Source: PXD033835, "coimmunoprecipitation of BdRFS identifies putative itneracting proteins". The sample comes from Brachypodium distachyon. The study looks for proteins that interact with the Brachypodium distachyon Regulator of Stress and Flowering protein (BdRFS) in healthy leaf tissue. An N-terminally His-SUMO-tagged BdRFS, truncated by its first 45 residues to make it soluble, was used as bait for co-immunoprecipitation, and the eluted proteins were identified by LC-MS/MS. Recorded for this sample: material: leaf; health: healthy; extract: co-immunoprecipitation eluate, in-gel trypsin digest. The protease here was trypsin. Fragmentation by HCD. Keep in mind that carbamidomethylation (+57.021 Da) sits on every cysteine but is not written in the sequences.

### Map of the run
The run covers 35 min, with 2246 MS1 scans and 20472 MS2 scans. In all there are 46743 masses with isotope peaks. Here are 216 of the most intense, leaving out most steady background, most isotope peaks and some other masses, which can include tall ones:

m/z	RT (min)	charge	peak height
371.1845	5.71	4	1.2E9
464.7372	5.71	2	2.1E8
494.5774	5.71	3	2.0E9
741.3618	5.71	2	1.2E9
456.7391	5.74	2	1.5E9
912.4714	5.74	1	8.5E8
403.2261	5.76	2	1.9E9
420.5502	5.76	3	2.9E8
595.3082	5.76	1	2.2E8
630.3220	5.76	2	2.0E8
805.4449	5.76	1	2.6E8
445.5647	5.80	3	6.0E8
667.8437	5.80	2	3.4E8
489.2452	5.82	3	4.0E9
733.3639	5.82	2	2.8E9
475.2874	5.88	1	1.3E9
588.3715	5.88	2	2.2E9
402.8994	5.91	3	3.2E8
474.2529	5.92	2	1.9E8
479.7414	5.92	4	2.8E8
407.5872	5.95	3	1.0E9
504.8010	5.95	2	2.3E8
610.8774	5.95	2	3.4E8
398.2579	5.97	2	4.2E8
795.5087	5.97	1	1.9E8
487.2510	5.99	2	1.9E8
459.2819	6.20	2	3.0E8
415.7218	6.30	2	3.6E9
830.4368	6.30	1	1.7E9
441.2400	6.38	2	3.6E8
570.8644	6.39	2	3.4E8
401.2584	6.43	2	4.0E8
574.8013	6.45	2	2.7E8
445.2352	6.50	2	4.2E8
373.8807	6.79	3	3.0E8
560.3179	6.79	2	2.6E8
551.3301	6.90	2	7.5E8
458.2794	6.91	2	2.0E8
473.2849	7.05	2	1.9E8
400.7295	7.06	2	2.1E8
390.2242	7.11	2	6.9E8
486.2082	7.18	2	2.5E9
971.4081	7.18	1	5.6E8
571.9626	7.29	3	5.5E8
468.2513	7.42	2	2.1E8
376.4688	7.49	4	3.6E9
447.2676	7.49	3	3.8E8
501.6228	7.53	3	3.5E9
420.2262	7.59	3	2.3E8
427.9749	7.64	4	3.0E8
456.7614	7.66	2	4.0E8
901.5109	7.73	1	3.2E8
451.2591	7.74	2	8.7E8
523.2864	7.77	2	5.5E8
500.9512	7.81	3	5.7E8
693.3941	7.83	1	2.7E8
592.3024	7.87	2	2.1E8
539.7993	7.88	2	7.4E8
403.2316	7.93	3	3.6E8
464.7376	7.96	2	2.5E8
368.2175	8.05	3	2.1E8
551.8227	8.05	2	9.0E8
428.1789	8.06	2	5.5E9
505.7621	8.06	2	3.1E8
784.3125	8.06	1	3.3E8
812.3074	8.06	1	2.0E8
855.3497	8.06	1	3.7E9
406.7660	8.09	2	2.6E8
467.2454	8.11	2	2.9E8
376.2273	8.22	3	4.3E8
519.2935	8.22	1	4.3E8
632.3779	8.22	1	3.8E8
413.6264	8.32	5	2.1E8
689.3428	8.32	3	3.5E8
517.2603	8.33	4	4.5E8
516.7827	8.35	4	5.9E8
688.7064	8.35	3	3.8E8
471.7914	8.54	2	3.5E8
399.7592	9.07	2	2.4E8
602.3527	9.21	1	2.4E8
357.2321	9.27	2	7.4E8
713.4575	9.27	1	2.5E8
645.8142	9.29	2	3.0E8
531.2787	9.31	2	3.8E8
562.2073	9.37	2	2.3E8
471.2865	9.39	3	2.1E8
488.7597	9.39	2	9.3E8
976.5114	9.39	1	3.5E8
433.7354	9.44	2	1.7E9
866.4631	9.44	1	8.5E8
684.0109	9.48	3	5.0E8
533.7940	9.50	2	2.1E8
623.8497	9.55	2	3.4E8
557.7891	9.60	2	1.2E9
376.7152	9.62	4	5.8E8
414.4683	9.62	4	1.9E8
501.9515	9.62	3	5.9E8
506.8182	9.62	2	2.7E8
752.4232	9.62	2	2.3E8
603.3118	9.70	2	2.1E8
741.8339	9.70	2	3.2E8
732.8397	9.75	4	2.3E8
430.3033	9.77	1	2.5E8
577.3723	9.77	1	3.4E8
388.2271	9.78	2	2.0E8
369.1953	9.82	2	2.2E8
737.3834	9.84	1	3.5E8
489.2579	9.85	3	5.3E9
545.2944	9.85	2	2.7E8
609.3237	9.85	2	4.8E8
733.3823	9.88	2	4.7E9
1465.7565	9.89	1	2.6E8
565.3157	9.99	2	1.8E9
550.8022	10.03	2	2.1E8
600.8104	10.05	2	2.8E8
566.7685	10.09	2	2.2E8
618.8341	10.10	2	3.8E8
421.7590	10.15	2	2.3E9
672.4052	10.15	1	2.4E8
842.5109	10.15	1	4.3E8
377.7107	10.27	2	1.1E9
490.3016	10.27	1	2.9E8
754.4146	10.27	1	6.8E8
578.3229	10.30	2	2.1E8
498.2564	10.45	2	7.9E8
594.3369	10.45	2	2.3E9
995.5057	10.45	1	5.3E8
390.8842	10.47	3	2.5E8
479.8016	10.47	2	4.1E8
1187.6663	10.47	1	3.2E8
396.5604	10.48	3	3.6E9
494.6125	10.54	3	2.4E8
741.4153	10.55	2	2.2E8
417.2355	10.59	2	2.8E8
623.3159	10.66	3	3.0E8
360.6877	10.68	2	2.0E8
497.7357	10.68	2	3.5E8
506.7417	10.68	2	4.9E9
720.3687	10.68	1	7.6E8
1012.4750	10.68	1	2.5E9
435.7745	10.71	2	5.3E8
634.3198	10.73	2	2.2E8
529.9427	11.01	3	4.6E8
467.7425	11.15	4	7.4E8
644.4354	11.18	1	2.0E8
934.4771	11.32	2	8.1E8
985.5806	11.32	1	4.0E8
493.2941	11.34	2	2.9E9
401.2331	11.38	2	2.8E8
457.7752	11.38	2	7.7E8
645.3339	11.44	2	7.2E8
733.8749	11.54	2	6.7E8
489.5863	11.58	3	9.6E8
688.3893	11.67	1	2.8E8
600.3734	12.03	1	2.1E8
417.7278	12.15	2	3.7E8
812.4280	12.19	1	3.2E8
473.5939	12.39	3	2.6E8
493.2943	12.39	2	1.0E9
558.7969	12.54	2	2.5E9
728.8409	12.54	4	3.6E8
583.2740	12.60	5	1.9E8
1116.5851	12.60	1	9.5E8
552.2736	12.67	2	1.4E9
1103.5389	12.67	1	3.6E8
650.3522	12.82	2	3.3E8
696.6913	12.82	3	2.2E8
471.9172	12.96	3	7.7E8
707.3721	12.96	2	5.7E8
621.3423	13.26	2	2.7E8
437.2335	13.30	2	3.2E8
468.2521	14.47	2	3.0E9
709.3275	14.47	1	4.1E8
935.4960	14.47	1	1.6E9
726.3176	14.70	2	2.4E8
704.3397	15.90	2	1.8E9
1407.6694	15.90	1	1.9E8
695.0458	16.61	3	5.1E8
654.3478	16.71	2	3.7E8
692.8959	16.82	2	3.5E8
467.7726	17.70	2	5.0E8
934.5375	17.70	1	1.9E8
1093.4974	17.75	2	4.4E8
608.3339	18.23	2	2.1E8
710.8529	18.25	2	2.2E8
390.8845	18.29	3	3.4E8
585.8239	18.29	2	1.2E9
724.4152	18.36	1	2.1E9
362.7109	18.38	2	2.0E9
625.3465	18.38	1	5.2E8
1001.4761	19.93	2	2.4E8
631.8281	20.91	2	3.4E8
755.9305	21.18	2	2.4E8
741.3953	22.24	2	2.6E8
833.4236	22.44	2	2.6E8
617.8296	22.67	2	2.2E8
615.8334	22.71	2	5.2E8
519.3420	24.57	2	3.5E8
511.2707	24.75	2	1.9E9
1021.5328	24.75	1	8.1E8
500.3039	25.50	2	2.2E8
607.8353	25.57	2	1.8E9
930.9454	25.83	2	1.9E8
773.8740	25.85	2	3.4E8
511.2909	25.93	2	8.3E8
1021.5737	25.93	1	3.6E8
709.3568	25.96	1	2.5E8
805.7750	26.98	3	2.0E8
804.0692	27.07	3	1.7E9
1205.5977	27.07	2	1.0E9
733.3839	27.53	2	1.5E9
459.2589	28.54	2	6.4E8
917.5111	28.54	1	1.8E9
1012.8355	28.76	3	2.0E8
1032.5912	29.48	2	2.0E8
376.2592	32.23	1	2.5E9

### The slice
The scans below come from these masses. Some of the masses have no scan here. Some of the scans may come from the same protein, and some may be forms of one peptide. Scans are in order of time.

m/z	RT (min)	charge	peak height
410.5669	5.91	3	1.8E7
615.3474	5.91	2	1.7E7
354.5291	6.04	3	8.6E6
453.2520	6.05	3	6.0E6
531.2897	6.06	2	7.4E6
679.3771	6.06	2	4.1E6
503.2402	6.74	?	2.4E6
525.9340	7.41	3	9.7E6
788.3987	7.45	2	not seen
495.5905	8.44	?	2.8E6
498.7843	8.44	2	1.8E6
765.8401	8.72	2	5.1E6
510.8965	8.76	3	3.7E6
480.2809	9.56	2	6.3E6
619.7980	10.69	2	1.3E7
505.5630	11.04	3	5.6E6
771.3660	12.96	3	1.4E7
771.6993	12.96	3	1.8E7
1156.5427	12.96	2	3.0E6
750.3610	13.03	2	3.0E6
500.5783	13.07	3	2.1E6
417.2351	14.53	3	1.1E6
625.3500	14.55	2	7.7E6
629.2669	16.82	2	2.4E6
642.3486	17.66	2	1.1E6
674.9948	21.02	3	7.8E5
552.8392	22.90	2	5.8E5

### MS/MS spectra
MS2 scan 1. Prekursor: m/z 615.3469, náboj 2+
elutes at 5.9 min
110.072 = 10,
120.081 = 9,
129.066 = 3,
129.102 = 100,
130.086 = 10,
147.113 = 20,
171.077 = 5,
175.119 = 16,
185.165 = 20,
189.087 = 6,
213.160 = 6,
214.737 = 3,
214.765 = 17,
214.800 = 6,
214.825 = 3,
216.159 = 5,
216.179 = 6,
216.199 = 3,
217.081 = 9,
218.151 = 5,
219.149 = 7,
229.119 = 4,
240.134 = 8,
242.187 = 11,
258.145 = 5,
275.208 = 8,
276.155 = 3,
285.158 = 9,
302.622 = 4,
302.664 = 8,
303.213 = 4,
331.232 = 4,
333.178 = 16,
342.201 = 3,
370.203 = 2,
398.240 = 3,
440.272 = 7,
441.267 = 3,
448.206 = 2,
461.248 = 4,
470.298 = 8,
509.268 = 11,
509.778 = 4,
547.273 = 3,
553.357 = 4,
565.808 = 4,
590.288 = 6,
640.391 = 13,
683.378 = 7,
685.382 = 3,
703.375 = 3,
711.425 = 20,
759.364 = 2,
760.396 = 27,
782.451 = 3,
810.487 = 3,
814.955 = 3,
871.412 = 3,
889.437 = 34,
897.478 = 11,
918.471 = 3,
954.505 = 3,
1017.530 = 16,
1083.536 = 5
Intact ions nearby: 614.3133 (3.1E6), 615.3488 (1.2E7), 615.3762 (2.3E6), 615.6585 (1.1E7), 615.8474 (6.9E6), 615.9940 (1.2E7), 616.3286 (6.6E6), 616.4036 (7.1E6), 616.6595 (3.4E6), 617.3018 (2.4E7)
Identified fragments: {"175.119": "y1", "185.165": "a2", "213.160": "b2", "461.248": "y4", "470.298": "b4", "509.268": "y9++", "565.808": "y10++", "590.288": "y5", "703.375": "y6", "760.396": "y7", "889.437": "y8", "1017.530": "y9"}
Leading candidate: VLKEGLEQTGR (prob. 99%)

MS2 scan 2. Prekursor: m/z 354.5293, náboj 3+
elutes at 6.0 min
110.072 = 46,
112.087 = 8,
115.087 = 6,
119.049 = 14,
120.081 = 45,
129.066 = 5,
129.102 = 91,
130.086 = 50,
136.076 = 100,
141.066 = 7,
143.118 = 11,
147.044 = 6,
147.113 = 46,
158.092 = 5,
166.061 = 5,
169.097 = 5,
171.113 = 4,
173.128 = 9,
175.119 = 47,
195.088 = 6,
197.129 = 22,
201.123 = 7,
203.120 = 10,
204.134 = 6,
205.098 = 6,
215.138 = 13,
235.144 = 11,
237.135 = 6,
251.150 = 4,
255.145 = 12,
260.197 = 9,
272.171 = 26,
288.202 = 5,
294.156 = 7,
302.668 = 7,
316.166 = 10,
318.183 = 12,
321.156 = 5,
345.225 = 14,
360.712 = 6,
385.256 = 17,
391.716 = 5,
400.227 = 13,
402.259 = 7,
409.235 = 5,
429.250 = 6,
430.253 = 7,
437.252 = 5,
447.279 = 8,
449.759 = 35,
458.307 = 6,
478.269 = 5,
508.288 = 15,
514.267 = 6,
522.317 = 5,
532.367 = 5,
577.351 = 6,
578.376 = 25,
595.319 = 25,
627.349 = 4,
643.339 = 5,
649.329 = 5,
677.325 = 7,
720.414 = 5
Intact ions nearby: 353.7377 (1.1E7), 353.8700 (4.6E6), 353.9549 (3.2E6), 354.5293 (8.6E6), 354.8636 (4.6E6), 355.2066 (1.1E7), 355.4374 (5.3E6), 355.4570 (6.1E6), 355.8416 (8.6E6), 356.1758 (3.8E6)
Identified fragments: {"112.087": "imm R-NH3", "136.076": "imm Y", "158.092": "y1-NH3", "175.119": "y1", "235.144": "a2", "255.145": "y2-NH3", "272.171": "y2", "385.256": "y3", "391.716": "y6-NH3++", "400.227": "y6++", "449.759": "y7++", "643.339": "y5", "649.329": "a5", "677.325": "b5"}
Leading candidate: YVREELPR (prob. 99%)

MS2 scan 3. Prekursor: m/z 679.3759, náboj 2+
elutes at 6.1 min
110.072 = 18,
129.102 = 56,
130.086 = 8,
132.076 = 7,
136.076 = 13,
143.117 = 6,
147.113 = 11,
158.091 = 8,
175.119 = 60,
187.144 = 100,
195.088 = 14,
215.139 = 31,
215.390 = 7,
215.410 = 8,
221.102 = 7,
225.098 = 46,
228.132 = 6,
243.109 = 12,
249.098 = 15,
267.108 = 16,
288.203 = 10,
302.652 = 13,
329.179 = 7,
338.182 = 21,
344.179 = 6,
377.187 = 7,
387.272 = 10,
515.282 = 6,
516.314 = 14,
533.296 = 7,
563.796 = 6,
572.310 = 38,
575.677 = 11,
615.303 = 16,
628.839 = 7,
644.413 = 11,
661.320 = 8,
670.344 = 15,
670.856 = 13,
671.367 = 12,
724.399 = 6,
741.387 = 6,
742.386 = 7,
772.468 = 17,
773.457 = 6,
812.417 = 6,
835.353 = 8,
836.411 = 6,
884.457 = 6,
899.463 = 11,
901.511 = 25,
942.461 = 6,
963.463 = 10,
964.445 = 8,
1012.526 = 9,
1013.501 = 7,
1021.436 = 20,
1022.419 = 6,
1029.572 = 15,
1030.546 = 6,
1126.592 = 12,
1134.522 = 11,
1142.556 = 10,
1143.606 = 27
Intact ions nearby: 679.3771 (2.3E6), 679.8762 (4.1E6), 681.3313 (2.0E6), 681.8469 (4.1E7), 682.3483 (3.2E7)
Identified fragments: {"158.091": "y1-NH3", "175.119": "y1", "187.144": "a2", "215.139": "b2", "228.132": "int. LN", "243.109": "int. NQ", "288.203": "y2", "329.179": "b3", "387.272": "y3", "516.314": "y4", "563.796": "y9-NH3++", "572.310": "y9++", "644.413": "y5", "670.856": "precursor-NH3++", "772.468": "y6", "901.511": "y7", "1029.572": "y8", "1126.592": "y9-NH3", "1143.606": "y9"}
Leading candidate: TLNQEQKEVLR (prob. 99%)

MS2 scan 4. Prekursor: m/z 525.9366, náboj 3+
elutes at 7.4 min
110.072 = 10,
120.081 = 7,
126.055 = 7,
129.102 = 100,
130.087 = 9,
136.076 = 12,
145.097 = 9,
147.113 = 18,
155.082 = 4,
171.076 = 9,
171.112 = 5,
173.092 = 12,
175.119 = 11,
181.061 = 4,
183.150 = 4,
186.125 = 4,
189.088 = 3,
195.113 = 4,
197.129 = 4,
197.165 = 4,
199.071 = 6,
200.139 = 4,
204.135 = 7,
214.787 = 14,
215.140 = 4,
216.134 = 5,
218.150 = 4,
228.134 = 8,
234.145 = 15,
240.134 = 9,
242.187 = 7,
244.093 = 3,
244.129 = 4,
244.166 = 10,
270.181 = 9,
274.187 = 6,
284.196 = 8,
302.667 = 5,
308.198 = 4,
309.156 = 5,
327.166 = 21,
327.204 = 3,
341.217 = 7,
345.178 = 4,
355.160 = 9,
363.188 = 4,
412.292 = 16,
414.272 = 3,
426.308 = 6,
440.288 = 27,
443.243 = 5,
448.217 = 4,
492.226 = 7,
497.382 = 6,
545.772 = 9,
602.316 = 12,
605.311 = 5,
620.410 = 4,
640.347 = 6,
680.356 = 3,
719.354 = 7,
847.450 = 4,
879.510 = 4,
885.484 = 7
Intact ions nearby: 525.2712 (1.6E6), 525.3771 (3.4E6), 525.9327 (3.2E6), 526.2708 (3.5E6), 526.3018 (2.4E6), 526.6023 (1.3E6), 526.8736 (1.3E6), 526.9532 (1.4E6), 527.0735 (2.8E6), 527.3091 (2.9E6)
Identified fragments: {"129.102": "y1-H2O", "130.087": "y1-NH3", "147.113": "y1", "173.092": "y3-H2O++", "189.088": "a2", "199.071": "b2-H2O", "216.134": "y2-H2O", "234.145": "y2", "244.129": "int. SGV", "270.181": "int. GVI", "327.204": "int. VIN", "345.178": "y3-H2O", "355.160": "b4-H2O", "363.188": "y3", "492.226": "y4", "545.772": "y9++", "602.316": "y10++", "605.311": "y5", "680.356": "y12++", "719.354": "y6", "847.450": "y7"}
Leading candidate: ESGVINEKNIEESK (prob. 99%)

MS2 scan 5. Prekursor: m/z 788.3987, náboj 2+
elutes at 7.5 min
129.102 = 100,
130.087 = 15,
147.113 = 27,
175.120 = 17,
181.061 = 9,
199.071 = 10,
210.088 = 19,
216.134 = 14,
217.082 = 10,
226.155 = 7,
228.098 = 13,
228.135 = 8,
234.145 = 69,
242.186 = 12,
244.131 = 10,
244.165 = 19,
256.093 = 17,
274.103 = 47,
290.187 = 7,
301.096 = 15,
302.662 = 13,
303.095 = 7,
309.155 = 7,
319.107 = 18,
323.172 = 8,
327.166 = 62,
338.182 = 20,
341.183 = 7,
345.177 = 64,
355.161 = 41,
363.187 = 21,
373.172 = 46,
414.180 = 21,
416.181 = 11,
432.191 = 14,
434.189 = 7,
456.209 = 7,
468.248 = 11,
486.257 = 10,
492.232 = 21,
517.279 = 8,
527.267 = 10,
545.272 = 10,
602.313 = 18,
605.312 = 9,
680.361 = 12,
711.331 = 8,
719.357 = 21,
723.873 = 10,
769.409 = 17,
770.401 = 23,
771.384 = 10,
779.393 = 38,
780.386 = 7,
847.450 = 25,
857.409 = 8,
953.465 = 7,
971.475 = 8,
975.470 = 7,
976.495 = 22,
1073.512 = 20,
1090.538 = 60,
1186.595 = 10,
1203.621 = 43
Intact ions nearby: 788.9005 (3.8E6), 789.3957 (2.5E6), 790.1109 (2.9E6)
The same neutral mass as scan 4, at another charge and at about the same time. Recurring here: that scan's y2, y3, y4, y5, y6, y7, y10++ and y12++.
Identified fragments: {"129.102": "y1-H2O", "130.087": "y1-NH3", "147.113": "y1", "199.071": "b2-H2O", "216.134": "y2-H2O", "217.082": "b2", "228.135": "int. IN", "234.145": "y2", "244.131": "int. SGV", "256.093": "b3-H2O", "274.103": "b3", "345.177": "y3-H2O", "355.161": "b4-H2O", "363.187": "y3", "373.172": "b4", "468.248": "b5-H2O", "486.257": "b5", "492.232": "y4", "602.313": "y10++", "605.312": "y5", "680.361": "y12++", "711.331": "b7-H2O", "719.357": "y6", "723.873": "y13++", "779.393": "precursor-H2O++", "847.450": "y7", "953.465": "b9-H2O", "971.475": "b9", "976.495": "y8", "1073.512": "y9-NH3", "1090.538": "y9", "1186.595": "y10-NH3", "1203.621": "y10"}
Leading candidate: ESGVINEKNIEESK (prob. 99%)

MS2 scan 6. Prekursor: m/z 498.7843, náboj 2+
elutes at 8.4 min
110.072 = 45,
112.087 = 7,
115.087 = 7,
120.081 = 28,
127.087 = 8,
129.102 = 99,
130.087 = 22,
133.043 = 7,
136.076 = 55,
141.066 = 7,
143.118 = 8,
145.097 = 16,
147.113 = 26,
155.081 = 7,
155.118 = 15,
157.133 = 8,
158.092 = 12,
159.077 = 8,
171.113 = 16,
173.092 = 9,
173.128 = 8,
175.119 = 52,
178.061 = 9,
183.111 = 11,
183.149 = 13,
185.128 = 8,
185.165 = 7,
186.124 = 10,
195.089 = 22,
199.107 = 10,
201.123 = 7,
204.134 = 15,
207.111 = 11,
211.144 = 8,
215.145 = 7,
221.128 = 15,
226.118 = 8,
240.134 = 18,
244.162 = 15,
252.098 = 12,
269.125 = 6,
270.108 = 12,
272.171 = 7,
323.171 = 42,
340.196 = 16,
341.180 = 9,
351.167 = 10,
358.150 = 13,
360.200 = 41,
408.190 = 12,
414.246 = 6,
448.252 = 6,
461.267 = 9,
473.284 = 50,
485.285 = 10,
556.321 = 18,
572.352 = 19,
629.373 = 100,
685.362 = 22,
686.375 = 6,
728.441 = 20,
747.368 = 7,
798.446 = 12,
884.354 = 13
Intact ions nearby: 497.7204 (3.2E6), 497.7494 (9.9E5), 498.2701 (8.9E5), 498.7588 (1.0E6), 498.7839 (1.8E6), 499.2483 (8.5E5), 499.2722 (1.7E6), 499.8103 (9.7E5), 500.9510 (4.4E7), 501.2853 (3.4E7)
Identified fragments: {"112.087": "imm R-NH3", "158.092": "y1-NH3", "171.113": "a2", "175.119": "y1", "199.107": "b2", "272.171": "y2", "414.246": "y4", "448.252": "y9++", "485.285": "y5", "556.321": "y6", "685.362": "y7", "798.446": "y8"}
Leading candidate: TPLEAAAAPR (prob. 90%)

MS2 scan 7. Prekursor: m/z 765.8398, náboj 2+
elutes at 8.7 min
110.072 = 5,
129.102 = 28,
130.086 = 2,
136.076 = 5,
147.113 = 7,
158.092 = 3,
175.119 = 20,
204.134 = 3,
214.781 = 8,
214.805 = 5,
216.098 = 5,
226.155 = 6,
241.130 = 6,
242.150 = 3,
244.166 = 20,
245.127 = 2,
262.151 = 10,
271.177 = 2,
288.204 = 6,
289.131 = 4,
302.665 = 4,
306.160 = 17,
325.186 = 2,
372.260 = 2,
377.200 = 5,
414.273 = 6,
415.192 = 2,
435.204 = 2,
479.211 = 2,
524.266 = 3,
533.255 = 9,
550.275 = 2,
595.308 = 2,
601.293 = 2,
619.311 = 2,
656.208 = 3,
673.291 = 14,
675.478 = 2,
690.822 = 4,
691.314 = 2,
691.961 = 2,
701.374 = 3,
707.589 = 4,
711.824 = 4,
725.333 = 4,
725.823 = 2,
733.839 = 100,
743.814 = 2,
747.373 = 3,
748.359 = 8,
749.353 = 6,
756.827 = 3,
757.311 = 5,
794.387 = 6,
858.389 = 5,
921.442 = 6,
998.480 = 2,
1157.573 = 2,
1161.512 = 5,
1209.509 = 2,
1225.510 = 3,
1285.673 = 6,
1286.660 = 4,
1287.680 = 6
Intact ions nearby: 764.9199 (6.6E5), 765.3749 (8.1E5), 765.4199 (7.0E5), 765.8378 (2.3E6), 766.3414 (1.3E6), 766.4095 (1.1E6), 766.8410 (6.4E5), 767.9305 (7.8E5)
Identified fragments: {"136.076": "imm Y", "158.092": "y1-NH3", "175.119": "y1", "241.130": "b2-NH3", "289.131": "y2-NH3", "306.160": "y2", "435.204": "y3", "673.291": "b6", "733.839": "precursor-CH4SO++", "756.827": "precursor-H2O++", "794.387": "y6-CH4SO", "858.389": "y6", "1161.512": "b10-CH4SO", "1225.510": "b10"}
Leading candidate: TREGNDLYM(+15.99)EMR (prob. 90%)

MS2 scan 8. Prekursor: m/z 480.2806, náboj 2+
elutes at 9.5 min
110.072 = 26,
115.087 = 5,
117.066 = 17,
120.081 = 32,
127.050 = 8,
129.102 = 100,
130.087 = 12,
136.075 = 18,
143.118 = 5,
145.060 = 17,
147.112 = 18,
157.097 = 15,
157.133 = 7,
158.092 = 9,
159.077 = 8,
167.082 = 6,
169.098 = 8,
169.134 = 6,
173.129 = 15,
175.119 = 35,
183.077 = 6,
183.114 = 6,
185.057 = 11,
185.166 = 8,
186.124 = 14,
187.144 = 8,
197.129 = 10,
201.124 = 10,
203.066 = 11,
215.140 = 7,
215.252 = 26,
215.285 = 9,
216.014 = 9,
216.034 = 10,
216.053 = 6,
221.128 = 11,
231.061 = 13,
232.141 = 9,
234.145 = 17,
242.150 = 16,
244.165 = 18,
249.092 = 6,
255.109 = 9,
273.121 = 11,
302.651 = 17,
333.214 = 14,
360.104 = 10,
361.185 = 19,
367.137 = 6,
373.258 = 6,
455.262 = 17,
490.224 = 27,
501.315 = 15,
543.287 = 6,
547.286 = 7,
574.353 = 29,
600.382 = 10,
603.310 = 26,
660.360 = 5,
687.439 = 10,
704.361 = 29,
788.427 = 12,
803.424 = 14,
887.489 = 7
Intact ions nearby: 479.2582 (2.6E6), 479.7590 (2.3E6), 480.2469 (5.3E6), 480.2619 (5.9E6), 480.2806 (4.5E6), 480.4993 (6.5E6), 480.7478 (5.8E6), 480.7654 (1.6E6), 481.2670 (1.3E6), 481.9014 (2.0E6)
Identified fragments: {"117.066": "a2", "127.050": "b2-H2O", "129.102": "y1-H2O", "130.087": "y1-NH3", "145.060": "b2", "147.112": "y1", "234.145": "y2", "255.109": "b3-H2O", "273.121": "b3", "333.214": "y3", "574.353": "y6", "687.439": "y7"}
Leading candidate: GSQLGAIVSK (prob. 99%)
Another precursor seems to contribute: GVVTLEEGR, charge 2, m/z 480.26; its peaks: b2 157.097, y1 175.119, y2 232.141, y3 361.185, y4 490.224, y5 603.310, y7 803.424

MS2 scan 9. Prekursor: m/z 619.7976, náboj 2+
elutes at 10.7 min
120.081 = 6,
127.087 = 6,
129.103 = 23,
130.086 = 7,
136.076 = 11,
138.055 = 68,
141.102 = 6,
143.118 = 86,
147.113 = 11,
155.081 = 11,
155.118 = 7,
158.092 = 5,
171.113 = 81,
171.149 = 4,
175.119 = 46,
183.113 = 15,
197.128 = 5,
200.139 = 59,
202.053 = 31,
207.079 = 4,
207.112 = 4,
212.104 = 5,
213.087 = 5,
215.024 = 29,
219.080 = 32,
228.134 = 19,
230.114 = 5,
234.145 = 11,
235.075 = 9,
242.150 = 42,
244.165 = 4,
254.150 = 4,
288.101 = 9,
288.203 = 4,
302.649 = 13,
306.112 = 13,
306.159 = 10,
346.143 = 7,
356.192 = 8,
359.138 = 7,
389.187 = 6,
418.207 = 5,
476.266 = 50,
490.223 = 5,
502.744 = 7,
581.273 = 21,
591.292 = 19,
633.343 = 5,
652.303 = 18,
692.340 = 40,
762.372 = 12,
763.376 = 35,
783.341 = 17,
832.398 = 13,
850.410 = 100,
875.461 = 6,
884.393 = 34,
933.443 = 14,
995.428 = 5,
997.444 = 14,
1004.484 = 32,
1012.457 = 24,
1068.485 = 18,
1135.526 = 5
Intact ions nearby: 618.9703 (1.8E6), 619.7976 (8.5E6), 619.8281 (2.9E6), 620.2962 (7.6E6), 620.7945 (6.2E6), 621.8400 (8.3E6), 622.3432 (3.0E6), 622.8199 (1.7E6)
Identified fragments: {"143.118": "a2", "158.092": "y1-NH3", "171.113": "b2", "175.119": "y1", "207.079": "int. M(+15.99)S-CO", "219.080": "int. AM(+15.99)", "235.075": "int. M(+15.99)S", "242.150": "b3", "288.101": "int. AM(+15.99)S-H2O", "306.112": "int. AM(+15.99)S", "306.159": "y2", "389.187": "b4", "476.266": "y4", "490.223": "y9-H2O++", "591.292": "y5", "692.340": "y6", "763.376": "y7", "832.398": "y8-H2O", "850.410": "y8", "933.443": "b10", "997.444": "y9", "1004.484": "y10-CH4SO", "1068.485": "y10"}
Leading candidate: AVAM(+15.99)SATDGLMR (prob. 99%)
Another precursor seems to contribute: NLQTMAYQDR, charge 2, m/z 620.29; its peaks: b2 228.134, b3 356.192, y3 418.207, y5 652.303, y6 783.341, y7 884.393, y8 1012.457

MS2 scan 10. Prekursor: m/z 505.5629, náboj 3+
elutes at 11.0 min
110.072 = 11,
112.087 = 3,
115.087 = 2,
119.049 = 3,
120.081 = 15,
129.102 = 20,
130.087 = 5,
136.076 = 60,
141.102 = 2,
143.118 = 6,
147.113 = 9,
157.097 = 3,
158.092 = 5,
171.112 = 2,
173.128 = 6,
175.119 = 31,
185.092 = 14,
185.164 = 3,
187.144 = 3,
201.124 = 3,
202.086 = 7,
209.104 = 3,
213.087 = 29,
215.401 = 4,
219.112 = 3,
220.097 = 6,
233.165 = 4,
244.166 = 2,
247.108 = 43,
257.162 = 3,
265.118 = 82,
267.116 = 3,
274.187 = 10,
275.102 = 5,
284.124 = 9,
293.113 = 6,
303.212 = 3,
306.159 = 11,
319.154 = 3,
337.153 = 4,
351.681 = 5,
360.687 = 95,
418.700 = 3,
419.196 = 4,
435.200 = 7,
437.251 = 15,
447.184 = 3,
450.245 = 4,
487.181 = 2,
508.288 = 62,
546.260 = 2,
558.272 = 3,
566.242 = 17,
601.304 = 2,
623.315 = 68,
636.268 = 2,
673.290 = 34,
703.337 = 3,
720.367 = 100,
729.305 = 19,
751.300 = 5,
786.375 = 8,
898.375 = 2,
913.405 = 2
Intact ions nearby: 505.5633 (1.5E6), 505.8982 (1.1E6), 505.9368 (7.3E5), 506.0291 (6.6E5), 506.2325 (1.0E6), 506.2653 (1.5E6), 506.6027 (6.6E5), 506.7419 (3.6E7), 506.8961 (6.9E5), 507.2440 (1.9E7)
Relative to scan 7, this peptide measures about 16.00 Da lighter. Recurring here: that scan's b6, y1, y2 and y3.
Identified fragments: {"112.087": "imm R-NH3", "136.076": "imm Y", "158.092": "y1-NH3", "175.119": "y1", "306.159": "y2", "435.200": "y3", "566.242": "y4", "673.290": "b6", "729.305": "y5", "786.375": "b7"}
Leading candidate: TREGNDLYMEMR (prob. 99%)

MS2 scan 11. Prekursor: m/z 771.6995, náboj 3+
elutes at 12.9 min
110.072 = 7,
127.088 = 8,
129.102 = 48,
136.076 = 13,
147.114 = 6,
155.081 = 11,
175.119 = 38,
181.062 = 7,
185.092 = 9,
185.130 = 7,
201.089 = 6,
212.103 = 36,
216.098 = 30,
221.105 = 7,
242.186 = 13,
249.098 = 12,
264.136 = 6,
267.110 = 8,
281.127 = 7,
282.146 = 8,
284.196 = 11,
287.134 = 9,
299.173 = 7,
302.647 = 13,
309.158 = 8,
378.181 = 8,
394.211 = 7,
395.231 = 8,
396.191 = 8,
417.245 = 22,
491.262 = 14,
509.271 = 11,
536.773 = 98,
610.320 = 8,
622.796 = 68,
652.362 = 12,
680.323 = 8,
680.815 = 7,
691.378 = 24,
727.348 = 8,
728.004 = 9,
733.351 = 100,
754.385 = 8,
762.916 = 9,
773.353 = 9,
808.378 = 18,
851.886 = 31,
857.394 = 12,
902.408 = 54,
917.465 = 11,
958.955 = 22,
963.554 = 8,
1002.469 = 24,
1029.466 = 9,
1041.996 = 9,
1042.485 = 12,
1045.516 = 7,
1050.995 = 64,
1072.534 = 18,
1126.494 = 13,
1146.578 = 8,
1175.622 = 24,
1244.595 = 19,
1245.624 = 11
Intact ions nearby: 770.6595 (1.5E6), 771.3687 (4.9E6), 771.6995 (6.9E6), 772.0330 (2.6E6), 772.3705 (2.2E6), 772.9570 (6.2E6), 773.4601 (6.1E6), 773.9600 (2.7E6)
Identified fragments: {"127.088": "int. GP-CO", "155.081": "int. GP", "175.119": "y1", "185.092": "int. PS", "212.103": "b3", "264.136": "int. PPS-H2O", "282.146": "int. PPS", "287.134": "y2-NH3", "309.158": "b4", "378.181": "b5-H2O", "395.231": "int. PPSL", "396.191": "b5", "417.245": "y3", "491.262": "b6-H2O", "509.271": "b6", "536.773": "y9++", "610.320": "b7", "622.796": "y11++", "733.351": "y21+++", "808.378": "y15++", "851.886": "y16++", "902.408": "y17++", "958.955": "y18++", "1002.469": "y19++", "1041.996": "y20-H2O++", "1042.485": "y20-NH3++", "1050.995": "y20++", "1072.534": "y9", "1244.595": "y11"}
Leading candidate: GGPPSLTSANAN(+0.98)GDAPSERDIER picked at isotope +1 (prob. 90%)

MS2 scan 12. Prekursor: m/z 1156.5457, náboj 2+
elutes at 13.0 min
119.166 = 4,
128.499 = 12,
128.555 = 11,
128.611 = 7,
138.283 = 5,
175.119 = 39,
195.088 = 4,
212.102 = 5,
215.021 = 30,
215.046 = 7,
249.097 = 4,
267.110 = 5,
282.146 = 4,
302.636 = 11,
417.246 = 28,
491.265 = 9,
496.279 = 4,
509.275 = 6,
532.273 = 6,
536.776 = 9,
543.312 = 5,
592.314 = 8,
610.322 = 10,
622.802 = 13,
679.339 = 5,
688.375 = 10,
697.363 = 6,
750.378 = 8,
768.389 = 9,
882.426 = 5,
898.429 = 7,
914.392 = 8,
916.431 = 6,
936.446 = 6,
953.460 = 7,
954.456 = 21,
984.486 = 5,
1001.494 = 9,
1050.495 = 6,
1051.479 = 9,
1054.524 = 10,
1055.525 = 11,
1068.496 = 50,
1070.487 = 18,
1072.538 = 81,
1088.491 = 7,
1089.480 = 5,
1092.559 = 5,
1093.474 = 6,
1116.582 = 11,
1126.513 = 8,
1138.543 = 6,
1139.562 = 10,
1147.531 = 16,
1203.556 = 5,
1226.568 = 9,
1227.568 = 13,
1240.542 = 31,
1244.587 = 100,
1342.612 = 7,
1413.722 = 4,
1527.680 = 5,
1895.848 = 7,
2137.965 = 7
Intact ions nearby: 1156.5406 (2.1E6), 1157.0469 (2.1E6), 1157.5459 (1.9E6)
Identified fragments: {"175.119": "y1", "212.102": "b3", "282.146": "int. PPS", "417.246": "y3", "491.265": "b6-H2O", "496.279": "int. PPSLT", "509.275": "b6", "532.273": "y4", "592.314": "b7-H2O", "610.322": "b7", "622.802": "y11++", "679.339": "b8-H2O", "688.375": "y5", "697.363": "b8", "750.378": "b9-H2O", "768.389": "b9", "882.426": "b10", "936.446": "b11-NH3", "953.460": "b11", "984.486": "y8-NH3", "1001.494": "y8", "1050.495": "b12-H2O", "1051.479": "b12-NH3", "1054.524": "y9-H2O", "1055.525": "y9-NH3", "1068.496": "b12", "1072.538": "y9", "1147.531": "precursor-H2O++", "1226.568": "y11-H2O", "1227.568": "y11-NH3", "1240.542": "b14", "1244.587": "y11", "1527.680": "y14-NH3", "1895.848": "b20", "2137.965": "b22"}
Leading candidate: GGPPSLTSANAN(+0.98)GDAPSERDIER (prob. 99%)

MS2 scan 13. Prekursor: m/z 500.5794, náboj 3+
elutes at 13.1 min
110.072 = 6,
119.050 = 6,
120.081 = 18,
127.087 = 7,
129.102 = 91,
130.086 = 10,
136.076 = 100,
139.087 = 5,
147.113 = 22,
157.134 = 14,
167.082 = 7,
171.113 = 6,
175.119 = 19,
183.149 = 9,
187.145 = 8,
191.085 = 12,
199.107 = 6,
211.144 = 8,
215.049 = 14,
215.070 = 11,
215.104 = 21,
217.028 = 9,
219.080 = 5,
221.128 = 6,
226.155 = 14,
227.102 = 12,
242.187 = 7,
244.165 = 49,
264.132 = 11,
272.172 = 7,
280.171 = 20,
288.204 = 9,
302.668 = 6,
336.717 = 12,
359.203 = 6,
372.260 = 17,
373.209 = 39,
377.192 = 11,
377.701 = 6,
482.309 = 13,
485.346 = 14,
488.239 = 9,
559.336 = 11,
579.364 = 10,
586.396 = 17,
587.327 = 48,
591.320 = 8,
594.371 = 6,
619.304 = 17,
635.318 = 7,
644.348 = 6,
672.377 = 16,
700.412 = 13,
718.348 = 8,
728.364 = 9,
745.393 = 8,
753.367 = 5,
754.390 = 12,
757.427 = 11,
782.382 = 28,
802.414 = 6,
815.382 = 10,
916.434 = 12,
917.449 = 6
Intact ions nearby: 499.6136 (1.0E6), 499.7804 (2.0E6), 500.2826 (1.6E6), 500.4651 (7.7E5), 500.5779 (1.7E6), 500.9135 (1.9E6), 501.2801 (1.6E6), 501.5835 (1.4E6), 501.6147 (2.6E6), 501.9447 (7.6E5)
Identified fragments: {"127.087": "b2-NH3++", "129.102": "y1-H2O", "130.086": "y1-NH3", "136.076": "imm Y", "147.113": "y1", "373.209": "y3", "488.239": "y4", "718.348": "y6", "754.390": "a6", "782.382": "b6"}
Leading candidate: LREGYYVMDPEK (prob. 90%)

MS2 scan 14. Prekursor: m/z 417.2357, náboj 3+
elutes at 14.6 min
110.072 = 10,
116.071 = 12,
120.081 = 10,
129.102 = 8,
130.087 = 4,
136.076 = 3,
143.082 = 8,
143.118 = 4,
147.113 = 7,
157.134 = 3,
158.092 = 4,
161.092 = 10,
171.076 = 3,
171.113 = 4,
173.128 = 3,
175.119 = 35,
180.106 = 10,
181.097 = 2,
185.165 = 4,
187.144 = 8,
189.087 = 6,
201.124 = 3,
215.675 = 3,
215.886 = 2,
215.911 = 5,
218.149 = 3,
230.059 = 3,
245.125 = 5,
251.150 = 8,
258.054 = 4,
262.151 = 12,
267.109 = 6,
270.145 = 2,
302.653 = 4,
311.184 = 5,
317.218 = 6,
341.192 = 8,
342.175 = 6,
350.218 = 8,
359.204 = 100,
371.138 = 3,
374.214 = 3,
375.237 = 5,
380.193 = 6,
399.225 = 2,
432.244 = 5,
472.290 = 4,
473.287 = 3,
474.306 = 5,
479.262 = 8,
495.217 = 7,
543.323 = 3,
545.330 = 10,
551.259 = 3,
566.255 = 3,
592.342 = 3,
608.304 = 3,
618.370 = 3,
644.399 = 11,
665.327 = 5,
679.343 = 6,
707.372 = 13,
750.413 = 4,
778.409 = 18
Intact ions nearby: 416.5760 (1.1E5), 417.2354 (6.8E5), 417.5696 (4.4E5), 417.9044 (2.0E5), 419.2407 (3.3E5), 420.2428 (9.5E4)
Identified fragments: {"110.072": "imm H", "158.092": "y1-NH3", "175.119": "y1", "180.106": "y3++", "185.165": "a2", "245.125": "y2-NH3", "251.150": "int. LH", "262.151": "y2", "267.109": "int. HE", "341.192": "y3-H2O", "342.175": "y3-NH3", "350.218": "b3", "359.204": "y3", "380.193": "int. LHE", "472.290": "y4", "479.262": "b4", "495.217": "int. HELD", "543.323": "y5", "592.342": "b5", "707.372": "b6", "750.413": "a7", "778.409": "b7"}
Leading candidate: VLHELDALPSR (prob. 99%)

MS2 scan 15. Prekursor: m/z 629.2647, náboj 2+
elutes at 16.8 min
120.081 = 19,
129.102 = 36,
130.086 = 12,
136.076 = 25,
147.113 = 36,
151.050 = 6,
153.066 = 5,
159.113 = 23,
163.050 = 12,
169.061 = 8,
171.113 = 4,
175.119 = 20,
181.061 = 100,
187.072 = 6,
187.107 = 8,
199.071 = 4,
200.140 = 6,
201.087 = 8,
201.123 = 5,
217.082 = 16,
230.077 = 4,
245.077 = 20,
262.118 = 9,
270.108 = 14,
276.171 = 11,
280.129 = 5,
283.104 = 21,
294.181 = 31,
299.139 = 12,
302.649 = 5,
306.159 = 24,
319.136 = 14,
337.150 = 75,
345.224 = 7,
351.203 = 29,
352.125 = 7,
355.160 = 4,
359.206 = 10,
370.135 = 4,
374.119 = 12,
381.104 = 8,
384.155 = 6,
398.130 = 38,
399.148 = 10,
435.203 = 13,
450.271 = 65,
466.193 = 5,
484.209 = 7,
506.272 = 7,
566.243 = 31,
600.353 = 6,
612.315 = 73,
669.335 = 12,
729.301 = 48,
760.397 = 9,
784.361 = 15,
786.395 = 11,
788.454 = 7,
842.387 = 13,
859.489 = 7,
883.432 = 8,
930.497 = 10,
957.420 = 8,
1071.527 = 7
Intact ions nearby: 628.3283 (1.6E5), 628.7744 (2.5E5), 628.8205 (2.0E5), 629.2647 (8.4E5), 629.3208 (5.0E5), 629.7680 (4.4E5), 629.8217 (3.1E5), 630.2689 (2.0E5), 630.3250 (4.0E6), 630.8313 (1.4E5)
Compared with scan 10, this peptide measures about 257.15 Da lighter. The peaks in common include scan 10's y1, y2, y3, y4 and y5.
Identified fragments: {"136.076": "imm Y", "169.061": "b2-H2O", "175.119": "y1", "187.072": "b2", "283.104": "b3-H2O", "306.159": "y2", "398.130": "b4-H2O", "435.203": "y3", "566.243": "y4", "729.301": "y5", "842.387": "y6", "957.420": "y7"}
Leading candidate: EGNDLYMEMR (prob. 99%)

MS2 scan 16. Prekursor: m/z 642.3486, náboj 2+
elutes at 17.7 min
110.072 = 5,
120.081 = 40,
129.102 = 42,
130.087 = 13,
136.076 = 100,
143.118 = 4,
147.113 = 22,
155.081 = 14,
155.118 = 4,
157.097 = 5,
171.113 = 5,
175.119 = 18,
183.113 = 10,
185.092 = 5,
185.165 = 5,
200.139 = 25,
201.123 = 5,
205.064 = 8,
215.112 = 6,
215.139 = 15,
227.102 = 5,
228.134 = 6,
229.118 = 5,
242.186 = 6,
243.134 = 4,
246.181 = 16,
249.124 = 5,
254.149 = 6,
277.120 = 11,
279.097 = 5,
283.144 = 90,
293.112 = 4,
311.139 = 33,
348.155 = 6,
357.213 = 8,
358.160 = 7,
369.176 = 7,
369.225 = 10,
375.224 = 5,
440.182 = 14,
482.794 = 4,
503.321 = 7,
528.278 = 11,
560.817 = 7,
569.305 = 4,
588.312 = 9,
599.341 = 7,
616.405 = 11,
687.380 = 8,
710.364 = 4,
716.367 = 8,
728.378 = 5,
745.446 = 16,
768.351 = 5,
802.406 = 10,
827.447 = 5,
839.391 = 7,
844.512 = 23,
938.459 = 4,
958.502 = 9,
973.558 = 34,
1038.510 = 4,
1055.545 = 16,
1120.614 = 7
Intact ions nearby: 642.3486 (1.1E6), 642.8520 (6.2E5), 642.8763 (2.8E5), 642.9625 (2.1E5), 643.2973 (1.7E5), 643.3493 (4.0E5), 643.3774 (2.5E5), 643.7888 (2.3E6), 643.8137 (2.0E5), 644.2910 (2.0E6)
Identified fragments: {"120.081": "imm F", "129.102": "y1-H2O", "130.087": "y1-NH3", "136.076": "imm Y", "147.113": "y1", "201.123": "int. EV-CO", "215.139": "int. EL-CO", "229.118": "int. EV", "242.186": "int. LK", "243.134": "int. EL", "246.181": "y2", "249.124": "int. FE-CO", "277.120": "int. FE", "283.144": "a2", "311.139": "b2", "357.213": "y3-H2O", "358.160": "int. EVE", "375.224": "y3", "440.182": "b3", "503.321": "y4", "560.817": "y9++", "616.405": "y5", "745.446": "y6", "844.512": "y7", "973.558": "y8", "1038.510": "b8", "1120.614": "y9"}
Leading candidate: YFEVELKEVK (prob. 99%)

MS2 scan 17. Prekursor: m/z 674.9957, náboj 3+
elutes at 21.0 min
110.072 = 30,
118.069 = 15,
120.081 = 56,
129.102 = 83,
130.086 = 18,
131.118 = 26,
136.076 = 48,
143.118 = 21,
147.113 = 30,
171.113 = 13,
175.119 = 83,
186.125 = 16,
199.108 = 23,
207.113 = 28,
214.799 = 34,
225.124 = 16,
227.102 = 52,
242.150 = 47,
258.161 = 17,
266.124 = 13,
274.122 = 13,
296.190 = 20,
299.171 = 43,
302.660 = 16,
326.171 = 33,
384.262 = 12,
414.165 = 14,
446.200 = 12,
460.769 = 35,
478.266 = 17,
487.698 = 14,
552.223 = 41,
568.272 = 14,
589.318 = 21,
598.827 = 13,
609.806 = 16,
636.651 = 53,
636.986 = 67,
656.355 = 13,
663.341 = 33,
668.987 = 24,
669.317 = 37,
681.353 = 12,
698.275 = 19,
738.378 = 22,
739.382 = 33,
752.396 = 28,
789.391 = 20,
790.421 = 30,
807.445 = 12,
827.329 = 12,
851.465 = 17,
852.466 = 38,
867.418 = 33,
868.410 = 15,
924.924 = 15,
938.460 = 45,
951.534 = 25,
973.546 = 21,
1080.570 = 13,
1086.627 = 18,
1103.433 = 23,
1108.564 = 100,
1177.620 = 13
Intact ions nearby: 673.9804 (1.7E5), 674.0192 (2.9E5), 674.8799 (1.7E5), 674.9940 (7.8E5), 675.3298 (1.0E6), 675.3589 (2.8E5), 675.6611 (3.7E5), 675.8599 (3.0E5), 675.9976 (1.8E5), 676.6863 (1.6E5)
Identified fragments: {"110.072": "imm H", "120.081": "imm F", "175.119": "y1", "296.190": "y4++", "414.165": "b7++", "446.200": "b4", "460.769": "y7++", "487.698": "b8++", "552.223": "b9++", "598.827": "y9++", "636.651": "y15+++", "636.986": "y15+++ isotope", "663.341": "y10++", "668.987": "precursor-H2O+++", "669.317": "precursor-NH3+++", "698.275": "b6", "789.391": "y12++", "790.421": "y6-NH3", "807.445": "y6", "827.329": "b7", "924.924": "b15++", "1103.433": "b9"}
Leading candidate: DSSRHDEFEISEFLRR (prob. 99%)

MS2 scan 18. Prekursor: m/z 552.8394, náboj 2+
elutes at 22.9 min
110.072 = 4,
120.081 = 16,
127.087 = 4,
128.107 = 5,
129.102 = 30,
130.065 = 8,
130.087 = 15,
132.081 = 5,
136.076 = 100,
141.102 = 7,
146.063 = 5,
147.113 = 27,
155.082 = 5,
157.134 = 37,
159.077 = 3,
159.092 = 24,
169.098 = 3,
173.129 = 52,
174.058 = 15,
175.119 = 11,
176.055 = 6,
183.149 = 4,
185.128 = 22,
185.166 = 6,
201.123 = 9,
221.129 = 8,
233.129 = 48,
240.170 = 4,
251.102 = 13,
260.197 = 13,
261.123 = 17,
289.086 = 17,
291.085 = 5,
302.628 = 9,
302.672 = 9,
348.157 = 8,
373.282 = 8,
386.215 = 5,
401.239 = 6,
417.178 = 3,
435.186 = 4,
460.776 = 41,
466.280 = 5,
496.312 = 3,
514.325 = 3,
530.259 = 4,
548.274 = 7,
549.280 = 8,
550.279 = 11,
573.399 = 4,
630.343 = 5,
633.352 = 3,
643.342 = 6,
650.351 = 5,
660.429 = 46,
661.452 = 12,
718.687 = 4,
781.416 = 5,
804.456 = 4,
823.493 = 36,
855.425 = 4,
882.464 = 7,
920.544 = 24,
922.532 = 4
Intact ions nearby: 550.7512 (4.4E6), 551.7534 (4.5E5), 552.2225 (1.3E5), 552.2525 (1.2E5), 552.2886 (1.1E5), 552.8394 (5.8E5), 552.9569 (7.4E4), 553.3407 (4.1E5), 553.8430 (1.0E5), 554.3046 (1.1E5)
Identified fragments: {"129.102": "y1-H2O", "130.087": "y1-NH3", "136.076": "imm Y", "141.102": "int. AP-CO", "147.113": "y1", "157.134": "a2", "169.098": "int. AP", "173.129": "int. SI-CO", "185.128": "b2", "201.123": "int. SI", "233.129": "int. PY-CO", "251.102": "int. YS", "260.197": "y2", "261.123": "int. PY", "348.157": "int. PYS", "373.282": "y3", "401.239": "int. SSIL", "435.186": "int. PYSS", "460.776": "y8++", "548.274": "int. PYSSI", "573.399": "y5", "660.429": "y6", "823.493": "y7", "920.544": "y8"}
Leading candidate: IAPYSSILLK (prob. 99%)

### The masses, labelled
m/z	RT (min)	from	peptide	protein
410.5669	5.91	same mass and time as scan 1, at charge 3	VLKEGLEQTGR	Glutamate decarboxylase (I1GNX4)
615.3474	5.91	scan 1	VLKEGLEQTGR	Glutamate decarboxylase (I1GNX4)
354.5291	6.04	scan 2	YVREELPR	a variant or close relative of Glutamate decarboxylase (I1GNX4)
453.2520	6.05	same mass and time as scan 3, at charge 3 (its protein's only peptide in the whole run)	TLNQEQKEVLR	Glycine-rich protein (I1GPG7) (rests on one peptide)
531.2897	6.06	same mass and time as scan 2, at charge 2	YVREELPR	a variant or close relative of Glutamate decarboxylase (I1GNX4)
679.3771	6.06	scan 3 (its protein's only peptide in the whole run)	TLNQEQKEVLR	Glycine-rich protein (I1GPG7) (rests on one peptide)
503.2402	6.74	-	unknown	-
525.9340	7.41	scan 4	ESGVINEKNIEESK	atpB
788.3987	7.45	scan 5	ESGVINEKNIEESK	atpB
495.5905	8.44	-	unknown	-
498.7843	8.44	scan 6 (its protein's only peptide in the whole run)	TPLEAAAAPR	Metalloenzyme domain-containing protein (I1IHW1) (rests on one peptide)
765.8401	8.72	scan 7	TREGNDLYM(+15.99)EMR	atpB
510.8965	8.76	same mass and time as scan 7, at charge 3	TREGNDLYM(+15.99)EMR	atpB
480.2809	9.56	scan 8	GSQLGAIVSK	NAD(P)H-hydrate epimerase (A0A0Q3JDW0)
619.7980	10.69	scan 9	AVAM(+15.99)SATDGLMR	atpB
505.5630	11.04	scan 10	TREGNDLYMEMR	atpB
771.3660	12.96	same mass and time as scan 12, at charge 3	GGPPSLTSANAN(+0.98)GDAPSERDIER	Glutamate decarboxylase (I1GNX4)
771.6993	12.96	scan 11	GGPPSLTSANAN(+0.98)GDAPSERDIER picked at isotope +1	Glutamate decarboxylase (I1GNX4)
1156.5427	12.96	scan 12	GGPPSLTSANAN(+0.98)GDAPSERDIER	Glutamate decarboxylase (I1GNX4)
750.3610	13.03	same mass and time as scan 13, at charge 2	LREGYYVMDPEK	Glutamate decarboxylase (I1GNX4)
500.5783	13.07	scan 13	LREGYYVMDPEK	Glutamate decarboxylase (I1GNX4)
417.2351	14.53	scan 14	VLHELDALPSR	Glutamate decarboxylase (I1GNX4)
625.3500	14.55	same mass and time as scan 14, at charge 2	VLHELDALPSR	Glutamate decarboxylase (I1GNX4)
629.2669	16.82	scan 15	EGNDLYMEMR	atpB
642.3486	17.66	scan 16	YFEVELKEVK	Glutamate decarboxylase (I1GNX4)
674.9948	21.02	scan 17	DSSRHDEFEISEFLRR	Glutamate decarboxylase (I1GNX4)
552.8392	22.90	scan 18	IAPYSSILLK	isoamylase (A0A0Q3HAX8)

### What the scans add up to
- Scans 1, 2, 11, 12, 13, 14, 16 and 17: 7 peptides of Glutamate decarboxylase (LOC100831298, I1GNX4) or of its close relatives.
- Scans 4, 5, 7, 9, 10 and 15: 4 peptides of ATP synthase subunit beta, chloroplastic (atpB, B3TN58). These scans cover residues 76-87 and 206-231 of its 498 residues.